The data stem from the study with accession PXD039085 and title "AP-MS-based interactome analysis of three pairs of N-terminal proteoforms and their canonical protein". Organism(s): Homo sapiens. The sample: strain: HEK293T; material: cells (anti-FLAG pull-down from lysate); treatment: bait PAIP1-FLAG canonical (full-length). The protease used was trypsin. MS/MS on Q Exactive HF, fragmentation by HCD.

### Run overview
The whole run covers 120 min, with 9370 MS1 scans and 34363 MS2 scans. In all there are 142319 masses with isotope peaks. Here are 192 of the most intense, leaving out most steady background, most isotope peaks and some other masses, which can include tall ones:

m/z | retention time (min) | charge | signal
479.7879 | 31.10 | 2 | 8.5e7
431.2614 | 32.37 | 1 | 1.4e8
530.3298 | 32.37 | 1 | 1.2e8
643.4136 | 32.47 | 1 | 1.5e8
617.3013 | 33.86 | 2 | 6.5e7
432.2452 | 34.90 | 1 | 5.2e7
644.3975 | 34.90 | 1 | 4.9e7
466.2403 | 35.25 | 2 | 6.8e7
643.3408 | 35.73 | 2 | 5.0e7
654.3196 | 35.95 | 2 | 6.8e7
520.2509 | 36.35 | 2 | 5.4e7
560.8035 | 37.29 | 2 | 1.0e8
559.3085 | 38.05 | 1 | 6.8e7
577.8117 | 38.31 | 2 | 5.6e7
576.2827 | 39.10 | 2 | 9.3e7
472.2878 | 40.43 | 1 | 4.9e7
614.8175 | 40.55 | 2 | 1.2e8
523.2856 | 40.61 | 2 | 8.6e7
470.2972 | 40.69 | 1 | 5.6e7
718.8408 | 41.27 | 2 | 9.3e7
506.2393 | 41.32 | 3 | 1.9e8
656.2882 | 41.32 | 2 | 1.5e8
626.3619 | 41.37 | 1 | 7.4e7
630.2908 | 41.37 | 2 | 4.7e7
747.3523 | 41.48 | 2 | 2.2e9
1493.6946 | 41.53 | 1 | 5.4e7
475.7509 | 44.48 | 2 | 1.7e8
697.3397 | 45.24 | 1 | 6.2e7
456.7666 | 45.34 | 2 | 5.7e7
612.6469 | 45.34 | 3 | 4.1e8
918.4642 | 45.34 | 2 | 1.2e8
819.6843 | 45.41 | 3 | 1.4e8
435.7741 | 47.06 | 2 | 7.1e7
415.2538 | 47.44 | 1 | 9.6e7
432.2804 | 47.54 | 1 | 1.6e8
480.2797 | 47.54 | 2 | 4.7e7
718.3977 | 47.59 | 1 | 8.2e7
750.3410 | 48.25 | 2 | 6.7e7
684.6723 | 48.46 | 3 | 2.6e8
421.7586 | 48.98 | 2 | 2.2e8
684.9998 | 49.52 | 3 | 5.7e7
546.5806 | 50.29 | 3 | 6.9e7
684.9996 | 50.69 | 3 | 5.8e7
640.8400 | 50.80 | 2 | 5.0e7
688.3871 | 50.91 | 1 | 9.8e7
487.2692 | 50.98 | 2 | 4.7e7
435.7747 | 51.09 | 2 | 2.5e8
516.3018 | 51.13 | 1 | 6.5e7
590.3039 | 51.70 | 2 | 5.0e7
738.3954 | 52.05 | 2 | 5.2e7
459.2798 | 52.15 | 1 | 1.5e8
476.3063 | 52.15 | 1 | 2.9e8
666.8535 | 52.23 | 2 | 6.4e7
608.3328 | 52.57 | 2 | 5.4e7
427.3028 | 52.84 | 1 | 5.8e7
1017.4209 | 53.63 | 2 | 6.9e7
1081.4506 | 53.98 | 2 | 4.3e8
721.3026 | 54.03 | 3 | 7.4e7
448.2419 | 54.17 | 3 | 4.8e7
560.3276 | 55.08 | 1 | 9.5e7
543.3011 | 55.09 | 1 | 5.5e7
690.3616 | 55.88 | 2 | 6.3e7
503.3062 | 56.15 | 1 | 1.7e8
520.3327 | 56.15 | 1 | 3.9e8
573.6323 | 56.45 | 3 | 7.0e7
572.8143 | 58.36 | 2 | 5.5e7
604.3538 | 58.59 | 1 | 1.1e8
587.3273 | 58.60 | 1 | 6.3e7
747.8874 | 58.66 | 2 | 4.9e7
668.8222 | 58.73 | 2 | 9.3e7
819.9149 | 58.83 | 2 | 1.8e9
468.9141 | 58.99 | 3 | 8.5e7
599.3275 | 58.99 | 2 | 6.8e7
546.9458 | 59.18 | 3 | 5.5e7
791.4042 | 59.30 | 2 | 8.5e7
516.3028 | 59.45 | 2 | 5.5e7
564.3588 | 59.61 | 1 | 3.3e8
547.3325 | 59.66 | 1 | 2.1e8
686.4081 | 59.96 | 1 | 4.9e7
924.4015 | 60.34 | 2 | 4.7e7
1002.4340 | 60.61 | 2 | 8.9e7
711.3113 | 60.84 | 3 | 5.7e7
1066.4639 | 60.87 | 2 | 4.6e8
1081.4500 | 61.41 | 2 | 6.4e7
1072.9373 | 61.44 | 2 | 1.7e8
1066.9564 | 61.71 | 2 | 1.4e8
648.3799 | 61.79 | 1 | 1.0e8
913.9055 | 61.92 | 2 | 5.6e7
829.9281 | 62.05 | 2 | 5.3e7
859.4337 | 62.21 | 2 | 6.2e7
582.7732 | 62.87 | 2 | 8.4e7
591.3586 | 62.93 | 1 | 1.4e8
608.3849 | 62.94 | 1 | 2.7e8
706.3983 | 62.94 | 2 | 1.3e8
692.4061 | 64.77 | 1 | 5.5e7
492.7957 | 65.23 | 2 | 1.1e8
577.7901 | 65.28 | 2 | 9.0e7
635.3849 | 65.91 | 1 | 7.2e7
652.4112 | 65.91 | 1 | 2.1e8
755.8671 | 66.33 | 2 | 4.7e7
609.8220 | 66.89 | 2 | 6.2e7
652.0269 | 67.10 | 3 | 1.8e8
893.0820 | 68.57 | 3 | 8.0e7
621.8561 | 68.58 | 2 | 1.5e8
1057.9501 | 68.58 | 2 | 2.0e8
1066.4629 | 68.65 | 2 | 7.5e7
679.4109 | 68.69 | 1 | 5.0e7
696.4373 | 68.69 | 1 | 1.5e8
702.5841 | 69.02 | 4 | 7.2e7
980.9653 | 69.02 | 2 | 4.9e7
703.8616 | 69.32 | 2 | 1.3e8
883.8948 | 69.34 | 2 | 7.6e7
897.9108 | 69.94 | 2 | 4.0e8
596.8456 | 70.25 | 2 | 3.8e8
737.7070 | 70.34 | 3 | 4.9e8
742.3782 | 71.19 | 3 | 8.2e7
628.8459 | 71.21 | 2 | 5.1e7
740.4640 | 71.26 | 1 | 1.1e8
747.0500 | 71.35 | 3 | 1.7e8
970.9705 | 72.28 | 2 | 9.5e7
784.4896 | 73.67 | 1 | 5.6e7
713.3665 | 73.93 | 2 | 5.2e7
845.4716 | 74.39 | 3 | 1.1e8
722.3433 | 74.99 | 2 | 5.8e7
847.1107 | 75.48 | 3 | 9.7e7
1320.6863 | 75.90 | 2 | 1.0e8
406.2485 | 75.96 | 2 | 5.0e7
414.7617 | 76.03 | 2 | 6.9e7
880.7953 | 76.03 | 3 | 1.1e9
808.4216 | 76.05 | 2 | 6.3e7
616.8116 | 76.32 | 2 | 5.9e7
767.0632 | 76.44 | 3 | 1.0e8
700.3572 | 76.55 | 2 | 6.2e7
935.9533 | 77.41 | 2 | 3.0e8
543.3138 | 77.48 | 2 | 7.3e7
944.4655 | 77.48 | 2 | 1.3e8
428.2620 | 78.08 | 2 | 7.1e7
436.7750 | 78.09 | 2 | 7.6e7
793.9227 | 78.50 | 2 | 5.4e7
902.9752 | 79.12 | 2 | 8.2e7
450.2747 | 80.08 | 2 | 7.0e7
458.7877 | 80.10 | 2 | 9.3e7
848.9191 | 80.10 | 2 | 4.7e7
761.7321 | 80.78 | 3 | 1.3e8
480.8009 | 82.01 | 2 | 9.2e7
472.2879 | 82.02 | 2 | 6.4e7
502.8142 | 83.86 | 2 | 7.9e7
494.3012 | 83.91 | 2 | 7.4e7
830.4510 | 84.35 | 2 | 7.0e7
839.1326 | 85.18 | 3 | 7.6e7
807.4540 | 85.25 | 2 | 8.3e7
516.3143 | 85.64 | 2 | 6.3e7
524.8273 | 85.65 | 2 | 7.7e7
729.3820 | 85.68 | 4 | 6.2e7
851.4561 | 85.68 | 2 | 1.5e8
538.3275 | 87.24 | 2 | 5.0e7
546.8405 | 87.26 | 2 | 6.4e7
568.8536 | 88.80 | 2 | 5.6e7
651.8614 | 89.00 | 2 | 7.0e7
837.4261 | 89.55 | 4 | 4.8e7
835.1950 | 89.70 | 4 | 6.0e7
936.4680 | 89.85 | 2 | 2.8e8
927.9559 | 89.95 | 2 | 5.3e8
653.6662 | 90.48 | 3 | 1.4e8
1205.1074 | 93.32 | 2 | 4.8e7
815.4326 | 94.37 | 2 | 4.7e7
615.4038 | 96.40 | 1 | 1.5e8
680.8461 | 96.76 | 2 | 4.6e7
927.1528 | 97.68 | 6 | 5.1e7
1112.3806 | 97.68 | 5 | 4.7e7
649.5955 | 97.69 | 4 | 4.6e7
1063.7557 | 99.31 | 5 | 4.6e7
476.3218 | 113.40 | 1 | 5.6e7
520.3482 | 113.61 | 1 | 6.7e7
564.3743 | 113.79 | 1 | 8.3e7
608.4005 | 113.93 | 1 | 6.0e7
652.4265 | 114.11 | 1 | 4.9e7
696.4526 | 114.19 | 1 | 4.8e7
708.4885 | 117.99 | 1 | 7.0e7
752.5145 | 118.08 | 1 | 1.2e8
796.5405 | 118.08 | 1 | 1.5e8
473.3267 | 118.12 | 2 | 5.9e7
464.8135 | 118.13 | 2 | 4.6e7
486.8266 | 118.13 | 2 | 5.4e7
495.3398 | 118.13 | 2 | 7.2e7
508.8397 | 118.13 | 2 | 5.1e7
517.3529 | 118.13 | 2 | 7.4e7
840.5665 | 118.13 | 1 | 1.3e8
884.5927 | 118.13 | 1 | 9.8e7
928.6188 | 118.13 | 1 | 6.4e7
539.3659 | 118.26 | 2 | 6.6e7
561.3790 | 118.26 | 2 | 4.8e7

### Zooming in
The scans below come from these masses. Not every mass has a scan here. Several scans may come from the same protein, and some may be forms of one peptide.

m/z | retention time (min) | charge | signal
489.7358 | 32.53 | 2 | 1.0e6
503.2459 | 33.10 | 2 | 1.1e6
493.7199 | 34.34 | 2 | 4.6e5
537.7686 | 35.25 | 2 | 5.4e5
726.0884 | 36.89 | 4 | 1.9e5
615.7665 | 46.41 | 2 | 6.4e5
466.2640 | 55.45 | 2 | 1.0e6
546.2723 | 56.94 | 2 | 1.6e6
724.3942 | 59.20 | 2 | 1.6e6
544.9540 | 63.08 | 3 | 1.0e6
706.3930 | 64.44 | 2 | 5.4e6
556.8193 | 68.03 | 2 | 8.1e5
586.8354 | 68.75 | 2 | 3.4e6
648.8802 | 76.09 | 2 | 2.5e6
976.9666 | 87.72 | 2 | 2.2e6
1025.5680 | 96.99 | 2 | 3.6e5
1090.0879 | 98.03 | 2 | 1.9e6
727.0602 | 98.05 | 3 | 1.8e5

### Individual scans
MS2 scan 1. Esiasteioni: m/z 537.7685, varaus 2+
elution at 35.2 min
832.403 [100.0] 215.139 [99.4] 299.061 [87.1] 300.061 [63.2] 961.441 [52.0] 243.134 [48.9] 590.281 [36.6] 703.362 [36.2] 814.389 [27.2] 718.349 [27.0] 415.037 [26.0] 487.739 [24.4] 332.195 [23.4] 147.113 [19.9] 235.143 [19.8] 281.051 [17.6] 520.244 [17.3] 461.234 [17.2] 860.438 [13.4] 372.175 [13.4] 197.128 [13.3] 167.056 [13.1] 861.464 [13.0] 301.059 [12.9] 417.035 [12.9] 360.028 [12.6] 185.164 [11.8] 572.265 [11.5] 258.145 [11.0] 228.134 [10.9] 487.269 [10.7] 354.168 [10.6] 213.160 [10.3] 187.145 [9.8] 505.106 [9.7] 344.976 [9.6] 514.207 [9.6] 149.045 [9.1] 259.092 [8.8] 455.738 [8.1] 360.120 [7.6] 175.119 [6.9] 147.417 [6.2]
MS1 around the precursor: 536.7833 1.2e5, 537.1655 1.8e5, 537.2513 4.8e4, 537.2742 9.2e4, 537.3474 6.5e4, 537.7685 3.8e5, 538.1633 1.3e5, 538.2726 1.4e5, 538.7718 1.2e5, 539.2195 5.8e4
Annotation: y1 +K = 147.113; y3 +GQ = 332.195; y4 +E = 461.234; y5 +E = 590.281; y6 +L = 703.362; y7 +E = 832.403; y8 +E = 961.441; b2 +LE = 243.134; b3 +E = 372.175; y2-NH3 = 258.145; y5-H2O = 572.265; y7-H2O = 814.389; b3-H2O = 354.168; a2 = 215.139; internal EE = 259.092
Best candidate: LEELEEGQK
Assignment confidence: very high, 99%
Could also be: nothing close
From: Ubiquitin-conjugating enzyme E2 variant 1 (UBE2V1, Q13404) (or a close relative)

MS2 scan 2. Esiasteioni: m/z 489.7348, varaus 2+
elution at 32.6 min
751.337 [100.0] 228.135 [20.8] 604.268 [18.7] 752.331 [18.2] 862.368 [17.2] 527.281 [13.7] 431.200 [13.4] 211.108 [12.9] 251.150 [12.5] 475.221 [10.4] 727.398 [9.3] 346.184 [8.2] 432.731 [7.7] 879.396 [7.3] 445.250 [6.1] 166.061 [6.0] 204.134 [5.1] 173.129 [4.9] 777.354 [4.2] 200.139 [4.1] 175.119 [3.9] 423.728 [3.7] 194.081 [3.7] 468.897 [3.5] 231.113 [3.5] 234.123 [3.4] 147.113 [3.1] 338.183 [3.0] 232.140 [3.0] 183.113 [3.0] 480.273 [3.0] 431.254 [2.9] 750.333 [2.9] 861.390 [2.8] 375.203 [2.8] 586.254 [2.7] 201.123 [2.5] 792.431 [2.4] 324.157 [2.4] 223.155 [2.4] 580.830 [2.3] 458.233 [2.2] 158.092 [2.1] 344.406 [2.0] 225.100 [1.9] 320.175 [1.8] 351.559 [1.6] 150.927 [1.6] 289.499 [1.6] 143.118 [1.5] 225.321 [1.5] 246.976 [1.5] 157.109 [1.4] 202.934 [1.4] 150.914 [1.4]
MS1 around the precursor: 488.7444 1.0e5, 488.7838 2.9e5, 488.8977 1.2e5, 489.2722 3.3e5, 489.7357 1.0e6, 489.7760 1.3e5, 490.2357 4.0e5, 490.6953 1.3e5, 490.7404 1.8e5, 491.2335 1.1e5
Annotation: y1 +R = 175.119; y2 +G = 232.140; y3 +N = 346.184; y4 +E = 475.221; y5 +E = 604.268; y6 +F = 751.337; y7 +Q = 879.396; b2 +VQ = 228.135; b3 +F = 375.203; y1-H2O = 157.109; y1-NH3 = 158.092; y5-H2O = 586.254; y7-H2O = 861.390; y7-NH3 = 862.368; y7-H2O^2 = 431.200; b2-NH3 = 211.108; a2 = 200.139
Best candidate: VQFEENGR
Assignment confidence: very high, 99%
Could also be: nothing close
From: T-complex protein 1 subunit gamma (CCT3, P49368)

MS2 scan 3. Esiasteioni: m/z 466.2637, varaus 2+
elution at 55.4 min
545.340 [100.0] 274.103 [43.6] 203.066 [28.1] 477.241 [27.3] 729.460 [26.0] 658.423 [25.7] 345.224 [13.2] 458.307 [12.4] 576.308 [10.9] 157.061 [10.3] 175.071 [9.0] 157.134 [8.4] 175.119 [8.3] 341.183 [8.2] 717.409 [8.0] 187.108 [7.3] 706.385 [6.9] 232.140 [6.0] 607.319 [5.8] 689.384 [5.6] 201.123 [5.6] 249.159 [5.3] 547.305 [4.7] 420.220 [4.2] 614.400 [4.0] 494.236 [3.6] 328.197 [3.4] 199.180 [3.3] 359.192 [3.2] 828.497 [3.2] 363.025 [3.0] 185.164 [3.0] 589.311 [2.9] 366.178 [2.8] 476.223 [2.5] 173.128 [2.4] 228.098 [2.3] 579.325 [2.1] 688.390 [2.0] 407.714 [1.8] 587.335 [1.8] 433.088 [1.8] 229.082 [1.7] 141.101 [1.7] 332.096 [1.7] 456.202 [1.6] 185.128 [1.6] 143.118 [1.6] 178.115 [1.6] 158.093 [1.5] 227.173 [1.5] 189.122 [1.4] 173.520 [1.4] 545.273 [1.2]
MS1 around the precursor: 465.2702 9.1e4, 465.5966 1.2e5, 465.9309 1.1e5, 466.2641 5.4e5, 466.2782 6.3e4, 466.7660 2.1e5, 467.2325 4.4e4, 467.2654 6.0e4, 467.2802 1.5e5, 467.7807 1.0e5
Annotation: y1 +R = 175.119; y2 +G = 232.140; y3 +I = 345.224; y4 +I = 458.307; y5 +S = 545.340; y6 +I = 658.423; y7 +A = 729.460; b2 +SD = 203.066; b3 +A = 274.103; y1-NH3 = 158.093; y3-NH3 = 328.197; a2 = 175.071; internal AI-CO = 157.134; internal IS-CO = 173.128; internal AI = 185.128; internal II-CO = 199.180; internal IS = 201.123; internal II = 227.173
Best candidate: SDAISIIGR
Assignment confidence: very high, 99%
Could also be: nothing close
From: Exportin-2 (CSE1L, P55060)

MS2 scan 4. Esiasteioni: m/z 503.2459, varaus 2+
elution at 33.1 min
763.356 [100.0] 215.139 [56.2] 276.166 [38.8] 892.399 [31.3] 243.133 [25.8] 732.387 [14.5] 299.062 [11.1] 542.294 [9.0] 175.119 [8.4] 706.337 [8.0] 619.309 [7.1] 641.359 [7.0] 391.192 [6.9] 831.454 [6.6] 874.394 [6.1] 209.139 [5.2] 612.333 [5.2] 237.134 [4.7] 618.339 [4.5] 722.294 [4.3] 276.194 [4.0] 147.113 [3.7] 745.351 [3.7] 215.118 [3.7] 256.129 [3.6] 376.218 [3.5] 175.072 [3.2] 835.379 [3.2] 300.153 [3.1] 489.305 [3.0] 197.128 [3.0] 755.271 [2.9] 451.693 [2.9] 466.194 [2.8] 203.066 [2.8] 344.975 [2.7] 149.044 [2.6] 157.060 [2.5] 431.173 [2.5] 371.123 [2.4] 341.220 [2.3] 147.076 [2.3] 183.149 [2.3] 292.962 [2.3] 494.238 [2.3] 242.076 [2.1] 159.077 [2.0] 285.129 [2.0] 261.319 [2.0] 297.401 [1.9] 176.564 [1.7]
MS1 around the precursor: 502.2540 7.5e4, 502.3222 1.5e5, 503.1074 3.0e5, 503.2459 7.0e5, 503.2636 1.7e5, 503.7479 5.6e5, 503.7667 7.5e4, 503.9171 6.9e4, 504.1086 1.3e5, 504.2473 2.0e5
Annotation: y1 +R = 175.119; y2 +T = 276.166; y3 +D = 391.192; y5 +DI = 619.309; y6 +S = 706.337; y7 +G = 763.356; y8 +E = 892.399; b2 +LE = 243.133; b3 +G = 300.153; y7-H2O = 745.351; y8-H2O = 874.394; a2 = 215.139; prec-H2O^2 = 494.238; internal SD-CO = 175.072; internal SD = 203.066; internal SDID = 431.173
Best candidate: LEGSDIDTR
Assignment confidence: very high, 99%
Could also be: nothing close
From: Exportin-2 (CSE1L, P55060)

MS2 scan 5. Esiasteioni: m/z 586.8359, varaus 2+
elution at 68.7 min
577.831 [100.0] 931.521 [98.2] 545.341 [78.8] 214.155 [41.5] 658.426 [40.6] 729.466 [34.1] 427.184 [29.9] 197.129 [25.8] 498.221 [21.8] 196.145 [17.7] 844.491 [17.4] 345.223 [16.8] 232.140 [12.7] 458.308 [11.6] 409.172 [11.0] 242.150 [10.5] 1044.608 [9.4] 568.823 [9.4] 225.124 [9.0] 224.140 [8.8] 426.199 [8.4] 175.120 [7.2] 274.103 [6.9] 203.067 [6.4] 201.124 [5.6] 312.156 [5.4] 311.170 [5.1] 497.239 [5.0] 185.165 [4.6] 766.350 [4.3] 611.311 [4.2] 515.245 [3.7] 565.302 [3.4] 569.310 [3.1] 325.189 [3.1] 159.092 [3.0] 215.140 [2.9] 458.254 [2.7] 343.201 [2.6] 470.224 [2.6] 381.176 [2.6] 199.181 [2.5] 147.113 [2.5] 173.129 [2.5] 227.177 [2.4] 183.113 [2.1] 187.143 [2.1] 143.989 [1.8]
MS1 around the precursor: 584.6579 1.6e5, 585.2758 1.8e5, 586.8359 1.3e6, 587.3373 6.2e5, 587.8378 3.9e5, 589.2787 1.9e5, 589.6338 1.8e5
Relative to scan 3, this peptide measures about 241.14 Da heavier. Shared peaks include that scan's y1, y2, y3, y4, y5, y6 and y7. Moved by the same mass: scan 3's b3 to 515.245 (b5 here).
Annotation: y1 +R = 175.120; y2 +G = 232.140; y3 +I = 345.223; y4 +I = 458.308; y5 +S = 545.341; y6 +I = 658.426; y7 +A = 729.466; y8 +D = 844.491; y9 +S = 931.521; y10 +L = 1044.608; b2 +QL = 242.150; b5 +SDA = 515.245; b2-H2O = 224.140; b2-NH3 = 225.124; b3-H2O = 311.170; b3-NH3 = 312.156; b4-H2O = 426.199; b4-NH3 = 427.184; b5-H2O = 497.239; b5-NH3 = 498.221; b6-NH3 = 611.311; a2 = 214.155; prec-H2O^2 = 577.831; internal LS-CO = 173.129; internal LS-H2O = 183.113; internal II-CO = 199.181; internal LS = 201.124; internal SD = 203.067; internal II = 227.177; internal SDA = 274.103
Best candidate: QLSDAISIIGR
Assignment confidence: very high, 99%
Could also be: nothing close
From: Exportin-2 (CSE1L, P55060)

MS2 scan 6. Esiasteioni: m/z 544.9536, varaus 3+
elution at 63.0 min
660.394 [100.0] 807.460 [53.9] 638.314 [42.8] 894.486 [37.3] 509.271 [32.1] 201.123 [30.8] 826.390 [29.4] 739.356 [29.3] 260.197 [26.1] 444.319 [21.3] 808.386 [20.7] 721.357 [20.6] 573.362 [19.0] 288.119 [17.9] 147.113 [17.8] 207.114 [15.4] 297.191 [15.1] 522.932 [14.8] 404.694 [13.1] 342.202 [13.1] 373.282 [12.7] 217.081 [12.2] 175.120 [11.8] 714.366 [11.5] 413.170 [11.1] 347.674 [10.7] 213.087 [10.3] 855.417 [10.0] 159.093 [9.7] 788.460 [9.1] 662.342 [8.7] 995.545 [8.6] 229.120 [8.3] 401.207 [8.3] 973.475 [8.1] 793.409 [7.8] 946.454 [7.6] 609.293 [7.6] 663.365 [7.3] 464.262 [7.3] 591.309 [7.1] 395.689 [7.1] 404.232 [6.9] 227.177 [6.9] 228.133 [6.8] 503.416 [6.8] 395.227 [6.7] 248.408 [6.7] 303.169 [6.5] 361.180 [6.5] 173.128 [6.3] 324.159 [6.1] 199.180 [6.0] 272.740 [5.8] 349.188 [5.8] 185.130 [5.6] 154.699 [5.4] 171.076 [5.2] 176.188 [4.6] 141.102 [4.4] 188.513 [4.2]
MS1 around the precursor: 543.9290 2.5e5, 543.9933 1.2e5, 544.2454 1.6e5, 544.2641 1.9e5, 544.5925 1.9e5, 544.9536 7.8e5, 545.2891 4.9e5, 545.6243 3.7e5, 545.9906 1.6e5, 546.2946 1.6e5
Annotation: y1 +K = 147.113; y2 +L = 260.197; y3 +L = 373.282; y4 +A = 444.319; y5 +E = 573.362; y6 +S = 660.394; y7 +F = 807.460; y7^2 = 404.232; y8 +S = 894.486; y9 +T = 995.545; b3 +KPA = 297.191; b5 +PD = 509.271; b6 +E = 638.314; b7 +T = 739.356; b8 +S = 826.390; b9 +F = 973.475; y7-H2O^2 = 395.227; b7-H2O = 721.357; b7-H2O^2 = 361.180; b8-H2O = 808.386; b8-H2O^2 = 404.694; internal AL = 185.130; internal LL-CO = 199.180; internal PD = 213.087; internal SE = 217.081; internal LL = 227.177; internal SEA = 288.119; internal APDE = 413.170
Best candidate: KPAPDETSFSEALLK
Assignment confidence: very high, 99%
Could also be: nothing close
From: Interleukin enhancer-binding factor 2 (ILF2, Q12905)

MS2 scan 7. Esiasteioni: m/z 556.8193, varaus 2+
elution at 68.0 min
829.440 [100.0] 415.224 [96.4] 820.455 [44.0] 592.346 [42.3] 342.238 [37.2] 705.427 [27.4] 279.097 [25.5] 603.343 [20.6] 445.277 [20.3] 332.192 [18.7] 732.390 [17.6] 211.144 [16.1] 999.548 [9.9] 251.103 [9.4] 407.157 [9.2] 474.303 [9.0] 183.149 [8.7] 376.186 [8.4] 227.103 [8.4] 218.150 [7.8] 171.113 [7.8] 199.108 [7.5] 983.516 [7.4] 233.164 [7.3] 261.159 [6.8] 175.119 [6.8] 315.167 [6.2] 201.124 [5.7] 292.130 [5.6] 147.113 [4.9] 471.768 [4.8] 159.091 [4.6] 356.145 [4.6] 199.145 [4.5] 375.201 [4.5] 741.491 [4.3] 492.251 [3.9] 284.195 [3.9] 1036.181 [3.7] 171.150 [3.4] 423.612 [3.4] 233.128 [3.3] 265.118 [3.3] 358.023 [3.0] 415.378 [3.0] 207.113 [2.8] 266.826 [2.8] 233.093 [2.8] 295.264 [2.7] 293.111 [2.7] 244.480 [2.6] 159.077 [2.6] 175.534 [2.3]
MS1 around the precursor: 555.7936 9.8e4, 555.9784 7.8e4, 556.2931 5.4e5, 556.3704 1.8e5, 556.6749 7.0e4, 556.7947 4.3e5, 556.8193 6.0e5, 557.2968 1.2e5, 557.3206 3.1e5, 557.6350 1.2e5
Annotation: y1 +R = 175.119; y4 +LVS = 474.303; y5 +E = 603.343; y6 +E = 732.390; y7 +P = 829.440; y7^2 = 415.224; y8^2 +L = 471.768; y9 +G = 999.548; b2 +LG = 171.113; b3 +L = 284.195; internal LP-CO = 183.149; internal PE-CO = 199.108; internal LP = 211.144; internal PE = 227.103; internal PEE = 356.145
Best candidate: LGLPEELVSR
Assignment confidence: very high, 99%
Could also be: nothing close
From: GMP synthase [glutamine-hydrolyzing] (GMPS, P49915)

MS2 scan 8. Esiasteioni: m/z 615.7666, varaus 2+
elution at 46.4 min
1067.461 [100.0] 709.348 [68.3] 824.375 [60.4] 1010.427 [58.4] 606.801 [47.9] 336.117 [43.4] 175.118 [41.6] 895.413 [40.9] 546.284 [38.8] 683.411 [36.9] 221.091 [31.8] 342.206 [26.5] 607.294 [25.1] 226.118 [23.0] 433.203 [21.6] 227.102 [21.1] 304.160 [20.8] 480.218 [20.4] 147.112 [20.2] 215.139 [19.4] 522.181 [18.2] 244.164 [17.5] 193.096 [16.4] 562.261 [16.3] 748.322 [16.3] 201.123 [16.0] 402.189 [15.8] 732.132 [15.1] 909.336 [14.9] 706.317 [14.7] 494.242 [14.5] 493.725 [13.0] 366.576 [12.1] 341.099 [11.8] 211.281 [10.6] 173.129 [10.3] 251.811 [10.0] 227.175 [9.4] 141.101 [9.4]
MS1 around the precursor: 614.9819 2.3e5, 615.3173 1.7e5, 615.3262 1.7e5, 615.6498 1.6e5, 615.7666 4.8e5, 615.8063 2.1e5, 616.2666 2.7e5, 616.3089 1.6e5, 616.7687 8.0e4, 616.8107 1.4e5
Annotation: y1 +R = 175.118; y2 +E = 304.160; y3 +E = 433.203; y4 +L = 546.284; y5 +Y = 709.348; y6 +D = 824.375; y7 +A = 895.413; y9 +GD = 1067.461; b2 +YG = 221.091; b3 +D = 336.117; b5 +AD = 522.181; a2 = 193.096
Best candidate: YGDADYLEER
Assignment confidence: very high, 99%
Could also be: nothing close
From: CTP synthase 1 (CTPS1, P17812)

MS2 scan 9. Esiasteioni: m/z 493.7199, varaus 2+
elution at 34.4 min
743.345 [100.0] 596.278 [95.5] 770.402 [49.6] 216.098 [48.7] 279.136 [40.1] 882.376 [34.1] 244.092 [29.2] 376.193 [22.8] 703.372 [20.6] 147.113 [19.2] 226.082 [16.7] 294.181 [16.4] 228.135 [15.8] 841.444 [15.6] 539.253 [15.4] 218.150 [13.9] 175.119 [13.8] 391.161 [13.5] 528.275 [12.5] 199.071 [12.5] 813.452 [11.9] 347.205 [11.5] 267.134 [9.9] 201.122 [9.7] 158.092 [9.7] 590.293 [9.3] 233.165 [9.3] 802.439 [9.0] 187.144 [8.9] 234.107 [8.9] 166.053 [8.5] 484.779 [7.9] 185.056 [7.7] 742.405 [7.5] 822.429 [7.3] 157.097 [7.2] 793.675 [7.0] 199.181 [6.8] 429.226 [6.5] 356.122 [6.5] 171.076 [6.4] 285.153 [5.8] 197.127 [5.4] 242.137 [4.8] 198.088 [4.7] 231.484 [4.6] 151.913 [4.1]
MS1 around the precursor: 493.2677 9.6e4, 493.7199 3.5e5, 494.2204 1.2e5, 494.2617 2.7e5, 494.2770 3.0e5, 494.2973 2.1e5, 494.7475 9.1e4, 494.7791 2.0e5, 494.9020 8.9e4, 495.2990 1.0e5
Annotation: y1 +R = 175.119; y3 +SN = 376.193; y4 +Y = 539.253; y5 +G = 596.278; y6 +F = 743.345; b2 +NE = 244.092; b3 +F = 391.161; y1-NH3 = 158.092; b2-H2O = 226.082; a2 = 216.098
Best candidate: NEFGYSNR
Assignment confidence: very high, 99%
Could also be: nothing close
From: Glyceraldehyde-3-phosphate dehydrogenase (GAPDH, P04406)

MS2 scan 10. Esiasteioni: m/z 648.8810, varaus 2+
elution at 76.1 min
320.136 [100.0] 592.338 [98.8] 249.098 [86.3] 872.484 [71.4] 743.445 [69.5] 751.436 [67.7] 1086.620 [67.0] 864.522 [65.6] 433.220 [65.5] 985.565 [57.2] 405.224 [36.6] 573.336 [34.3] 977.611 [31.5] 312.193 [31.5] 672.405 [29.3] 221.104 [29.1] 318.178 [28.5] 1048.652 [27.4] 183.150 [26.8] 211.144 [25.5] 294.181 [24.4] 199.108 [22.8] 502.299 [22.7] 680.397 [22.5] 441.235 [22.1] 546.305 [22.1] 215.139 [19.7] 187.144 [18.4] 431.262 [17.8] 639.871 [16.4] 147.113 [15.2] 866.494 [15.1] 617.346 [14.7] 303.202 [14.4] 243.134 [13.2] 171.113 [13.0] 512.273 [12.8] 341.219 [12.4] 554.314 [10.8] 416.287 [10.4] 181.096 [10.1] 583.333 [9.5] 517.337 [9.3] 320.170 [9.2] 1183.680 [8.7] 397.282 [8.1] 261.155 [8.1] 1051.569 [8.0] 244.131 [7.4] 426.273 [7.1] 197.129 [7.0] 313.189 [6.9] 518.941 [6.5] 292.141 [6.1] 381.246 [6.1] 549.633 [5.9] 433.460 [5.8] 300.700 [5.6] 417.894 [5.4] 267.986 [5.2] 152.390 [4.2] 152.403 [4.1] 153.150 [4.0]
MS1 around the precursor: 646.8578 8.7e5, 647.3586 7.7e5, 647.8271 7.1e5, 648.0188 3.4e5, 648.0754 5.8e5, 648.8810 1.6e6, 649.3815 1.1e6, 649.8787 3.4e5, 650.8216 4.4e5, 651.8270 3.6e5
Annotation: y1 +K = 147.113; y2 +N = 261.155; y3 +G = 318.178; y4 +L = 431.262; y5 +A = 502.299; y6 +A = 573.336; y7 +V = 672.405; y8 +A = 743.445; y9 +E = 872.484; y10 +L = 985.565; y11 +T = 1086.620; y12 +P = 1183.680; y12^2 = 592.338; b2 +LP = 211.144; b3 +T = 312.193; b5 +LE = 554.314; b9 = 866.494; y2-NH3 = 244.131; y12-H2O^2 = 583.333; b3-H2O = 294.181; a2 = 183.150; prec-H2O^2 = 639.871; internal AV = 171.113; internal PT-H2O = 181.096; internal TL-CO = 187.144; internal TL-H2O = 197.129; internal PT = 199.108; internal TL = 215.139; internal LE = 243.134; internal AVAA = 313.189; internal PTLE = 441.235; internal PTLEA = 512.273
Best candidate: LPTLEAVAALGNK
Assignment confidence: very high, 99%
Could also be: nothing close
From: Interleukin enhancer-binding factor 2 (ILF2, Q12905)

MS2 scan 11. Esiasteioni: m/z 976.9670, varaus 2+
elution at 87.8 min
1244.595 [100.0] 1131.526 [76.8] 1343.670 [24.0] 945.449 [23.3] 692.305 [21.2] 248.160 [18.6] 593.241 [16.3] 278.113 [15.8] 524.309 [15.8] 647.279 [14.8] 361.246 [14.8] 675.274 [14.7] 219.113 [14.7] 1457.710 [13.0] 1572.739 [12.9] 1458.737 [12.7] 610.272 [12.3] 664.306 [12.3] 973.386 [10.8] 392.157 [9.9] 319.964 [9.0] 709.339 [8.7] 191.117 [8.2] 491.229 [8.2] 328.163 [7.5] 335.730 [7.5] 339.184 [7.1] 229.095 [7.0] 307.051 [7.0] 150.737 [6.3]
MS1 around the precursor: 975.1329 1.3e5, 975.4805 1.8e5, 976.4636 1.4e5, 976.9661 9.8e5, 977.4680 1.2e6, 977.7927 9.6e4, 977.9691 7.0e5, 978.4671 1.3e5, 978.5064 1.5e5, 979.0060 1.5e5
Annotation: y2 +TK = 248.160; y3 +I = 361.246; y4 +Y = 524.309; y7 +YEE = 945.449; y9 +GE = 1131.526; y10 +L = 1244.595; y11 +V = 1343.670; y12 +N = 1457.710; b2 +AF = 219.113; b5 +YNN = 610.272; b6 +V = 709.339; b5-NH3 = 593.241; b6-NH3 = 692.305; a2 = 191.117; internal NN = 229.095; internal YN = 278.113; internal NNV = 328.163; internal YNN = 392.157
Best candidate: AFYNNVLGEYEEYITK
Assignment confidence: very high, 99%
Could also be: nothing close
From: Ornithine aminotransferase, mitochondrial (OAT, P04181)

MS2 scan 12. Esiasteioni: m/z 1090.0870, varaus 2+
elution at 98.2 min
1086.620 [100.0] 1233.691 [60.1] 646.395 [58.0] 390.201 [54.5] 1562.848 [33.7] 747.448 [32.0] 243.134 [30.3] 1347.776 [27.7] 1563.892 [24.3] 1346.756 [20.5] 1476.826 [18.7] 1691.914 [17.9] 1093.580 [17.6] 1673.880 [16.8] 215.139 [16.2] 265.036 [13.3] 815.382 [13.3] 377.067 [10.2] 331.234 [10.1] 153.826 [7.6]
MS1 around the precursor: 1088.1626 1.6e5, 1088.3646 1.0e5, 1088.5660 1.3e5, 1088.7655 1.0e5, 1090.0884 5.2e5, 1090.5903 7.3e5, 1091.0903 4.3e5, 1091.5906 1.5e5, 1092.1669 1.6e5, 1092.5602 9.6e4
Annotation: y3 +AIK = 331.234; y6 +PAF = 646.395; y7 +T = 747.448; y10 +PLE = 1086.620; y11 +F = 1233.691; y14 +SEI = 1562.848; b2 +EL = 243.134; b3 +F = 390.201; y15-NH3 = 1673.880; a2 = 215.139
Best candidate: ELFVQSEIFPLETPAFAIK
Assignment confidence: very high, 99%
Could also be: nothing close
From: GMP synthase [glutamine-hydrolyzing] (GMPS, P49915)

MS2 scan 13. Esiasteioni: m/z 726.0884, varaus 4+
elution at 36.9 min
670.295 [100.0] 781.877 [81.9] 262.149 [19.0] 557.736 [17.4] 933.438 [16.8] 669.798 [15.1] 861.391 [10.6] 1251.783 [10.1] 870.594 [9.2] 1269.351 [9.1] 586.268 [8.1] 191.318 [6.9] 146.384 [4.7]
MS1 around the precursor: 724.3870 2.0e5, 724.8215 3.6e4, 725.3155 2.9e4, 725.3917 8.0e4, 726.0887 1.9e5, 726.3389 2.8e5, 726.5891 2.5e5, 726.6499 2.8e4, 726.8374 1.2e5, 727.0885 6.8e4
Annotation: y15^2 = 781.877; b11^2 = 670.295
Best candidate: FEDHEVGWLPETQPQGSMNLDSGSLK
Assignment confidence: low, 60%
Could also be: nothing close
From: Protein Shroom1 (SHROOM1, Q2M3G4), if the peptide is right

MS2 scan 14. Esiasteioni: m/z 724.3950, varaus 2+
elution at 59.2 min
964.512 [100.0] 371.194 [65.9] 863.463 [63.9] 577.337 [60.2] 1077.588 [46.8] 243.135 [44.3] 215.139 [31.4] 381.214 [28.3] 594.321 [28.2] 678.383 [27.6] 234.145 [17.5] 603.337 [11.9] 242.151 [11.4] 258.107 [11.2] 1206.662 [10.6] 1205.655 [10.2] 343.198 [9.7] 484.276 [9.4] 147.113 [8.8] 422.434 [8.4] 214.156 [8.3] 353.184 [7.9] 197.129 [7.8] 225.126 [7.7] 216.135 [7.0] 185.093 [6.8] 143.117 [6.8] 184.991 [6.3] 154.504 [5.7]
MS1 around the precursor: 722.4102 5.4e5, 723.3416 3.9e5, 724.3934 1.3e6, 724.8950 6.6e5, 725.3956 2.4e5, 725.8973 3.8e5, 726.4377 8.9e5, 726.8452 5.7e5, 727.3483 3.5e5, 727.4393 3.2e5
Annotation: y1 +K = 147.113; y2 +S = 234.145; y3 +F = 381.214; y5 +PV = 577.337; y6 +T = 678.383; y8 +GQ = 863.463; y9 +T = 964.512; y10 +L = 1077.588; y11 +Q = 1205.655; y11^2 = 603.337; b2 +LE = 243.135; b3 +Q = 371.194; b4 +L = 484.276; y2-H2O = 216.135; y11-H2O^2 = 594.321; b2-H2O = 225.126; b3-H2O = 353.184; a2 = 215.139; a3 = 343.198; internal PV = 197.129; internal QL-CO = 214.156; internal QL = 242.151; internal EQ = 258.107; y11 13C = 1206.662
Best candidate: LEQLTGQTPVFSK
Assignment confidence: very high, 99%
Could also be: nothing close
From: Large ribosomal subunit protein uL5 (RPL11, P62913)

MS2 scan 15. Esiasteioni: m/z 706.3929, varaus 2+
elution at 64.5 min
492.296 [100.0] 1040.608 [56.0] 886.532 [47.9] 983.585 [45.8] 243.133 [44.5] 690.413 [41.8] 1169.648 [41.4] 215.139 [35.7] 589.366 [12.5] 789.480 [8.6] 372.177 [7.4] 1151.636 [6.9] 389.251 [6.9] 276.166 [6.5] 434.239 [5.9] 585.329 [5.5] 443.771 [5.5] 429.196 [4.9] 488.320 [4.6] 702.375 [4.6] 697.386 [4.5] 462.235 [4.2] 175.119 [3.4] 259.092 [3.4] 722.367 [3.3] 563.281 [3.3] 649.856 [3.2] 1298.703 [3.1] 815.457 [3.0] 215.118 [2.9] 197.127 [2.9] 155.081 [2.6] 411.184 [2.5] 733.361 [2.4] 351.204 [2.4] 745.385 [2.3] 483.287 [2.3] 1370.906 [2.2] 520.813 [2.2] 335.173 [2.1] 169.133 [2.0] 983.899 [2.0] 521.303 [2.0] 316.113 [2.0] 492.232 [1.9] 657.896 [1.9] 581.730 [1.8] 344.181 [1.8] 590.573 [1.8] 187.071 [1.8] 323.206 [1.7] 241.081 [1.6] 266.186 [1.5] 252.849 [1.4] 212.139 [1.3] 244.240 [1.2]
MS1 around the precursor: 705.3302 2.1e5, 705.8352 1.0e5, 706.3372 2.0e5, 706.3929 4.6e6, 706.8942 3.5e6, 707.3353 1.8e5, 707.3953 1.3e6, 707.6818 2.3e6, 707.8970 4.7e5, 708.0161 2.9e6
Annotation: y1 +R = 175.119; y2 +T = 276.166; y3 +L = 389.251; y4 +V = 488.320; y5 +T = 589.366; y6 +T = 690.413; y7 +V = 789.480; y8 +P = 886.532; y8^2 = 443.771; y9 +P = 983.585; y9^2 = 492.296; y10 +G = 1040.608; y10^2 = 520.813; y11 +E = 1169.648; y11^2 = 585.329; y12 +E = 1298.703; y12^2 = 649.856; b2 +LE = 243.133; b3 +E = 372.177; b4 +G = 429.196; b7 +PPV = 722.367; y9-H2O^2 = 483.287; y11-H2O = 1151.636; b4-H2O = 411.184; a2 = 215.139; a3 = 344.181; prec-H2O^2 = 697.386; internal GP = 155.081; internal PV-CO = 169.133; internal EG = 187.071; internal PV = 197.127; internal EE-H2O = 241.081; internal EE = 259.092; internal EEG = 316.113; internal GPPV = 351.204
Best candidate: LEEGPPVTTVLTR
Assignment confidence: very high, 99%
Could also be: nothing close
From: Pyruvate dehydrogenase E1 component subunit alpha, somatic form, mitochondrial (PDHA1, P08559) (or a close relative)

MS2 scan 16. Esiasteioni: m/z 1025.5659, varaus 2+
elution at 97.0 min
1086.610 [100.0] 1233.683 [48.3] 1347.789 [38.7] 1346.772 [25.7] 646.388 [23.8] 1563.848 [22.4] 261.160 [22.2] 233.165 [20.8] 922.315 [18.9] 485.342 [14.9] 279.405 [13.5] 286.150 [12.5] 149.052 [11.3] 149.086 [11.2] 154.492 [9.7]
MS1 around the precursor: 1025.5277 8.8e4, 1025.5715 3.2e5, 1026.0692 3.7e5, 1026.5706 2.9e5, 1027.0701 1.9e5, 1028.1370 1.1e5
Against scan 12, this peptide measures about 129.04 Da lighter. The peaks in common include that scan's y6, y10 and y11. Moved by the same mass: that scan's b3 to 261.160 (b2 here).
Annotation: y6 = 646.388; y10 = 1086.610; y11 +F = 1233.683; y12 +I = 1346.772; b2 +LF = 261.160; a2 = 233.165
Best candidate: LFVQSEIFPLETPAFAIK
Assignment confidence: high, 90%
Could also be: nothing close
From: GMP synthase [glutamine-hydrolyzing] (GMPS, P49915)

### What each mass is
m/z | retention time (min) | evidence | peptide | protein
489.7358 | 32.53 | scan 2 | VQFEENGR | CCT3
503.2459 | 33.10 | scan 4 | LEGSDIDTR | CSE1L
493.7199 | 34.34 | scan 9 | NEFGYSNR | GAPDH
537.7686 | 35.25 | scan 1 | LEELEEGQK | UBE2V1 (or a close relative)
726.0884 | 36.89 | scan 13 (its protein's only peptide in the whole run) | FEDHEVGWLPETQPQGSMNLDSGSLK (uncertain) | SHROOM1, if the peptide is right (rests on one peptide)
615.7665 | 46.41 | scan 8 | YGDADYLEER | CTPS1
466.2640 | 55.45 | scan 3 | SDAISIIGR | CSE1L
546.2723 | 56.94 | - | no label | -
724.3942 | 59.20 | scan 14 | LEQLTGQTPVFSK | RPL11
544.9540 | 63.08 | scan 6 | KPAPDETSFSEALLK | ILF2
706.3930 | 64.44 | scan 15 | LEEGPPVTTVLTR | PDHA1 (or a close relative)
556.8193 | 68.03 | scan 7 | LGLPEELVSR | GMPS
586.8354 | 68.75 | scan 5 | QLSDAISIIGR | CSE1L
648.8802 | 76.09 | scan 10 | LPTLEAVAALGNK | ILF2
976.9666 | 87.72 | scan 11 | AFYNNVLGEYEEYITK | OAT
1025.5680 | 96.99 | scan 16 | LFVQSEIFPLETPAFAIK | GMPS
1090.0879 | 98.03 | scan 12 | ELFVQSEIFPLETPAFAIK | GMPS
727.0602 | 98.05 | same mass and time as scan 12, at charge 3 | ELFVQSEIFPLETPAFAIK | GMPS

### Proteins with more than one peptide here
- Scans 3, 4 and 5: 3 peptides of Exportin-2 (CSE1L, P55060). These scans cover residues 110-120 and 374-382 of its 971 residues.
- Scans 6 and 10: 2 peptides of Interleukin enhancer-binding factor 2 (ILF2, Q12905). These scans cover residues 45-59 and 129-141 of its 390 residues.
- Scans 7, 12 and 16: 3 peptides of GMP synthase [glutamine-hydrolyzing] (GMPS, P49915). These scans cover residues 47-65 and 426-435 of its 693 residues.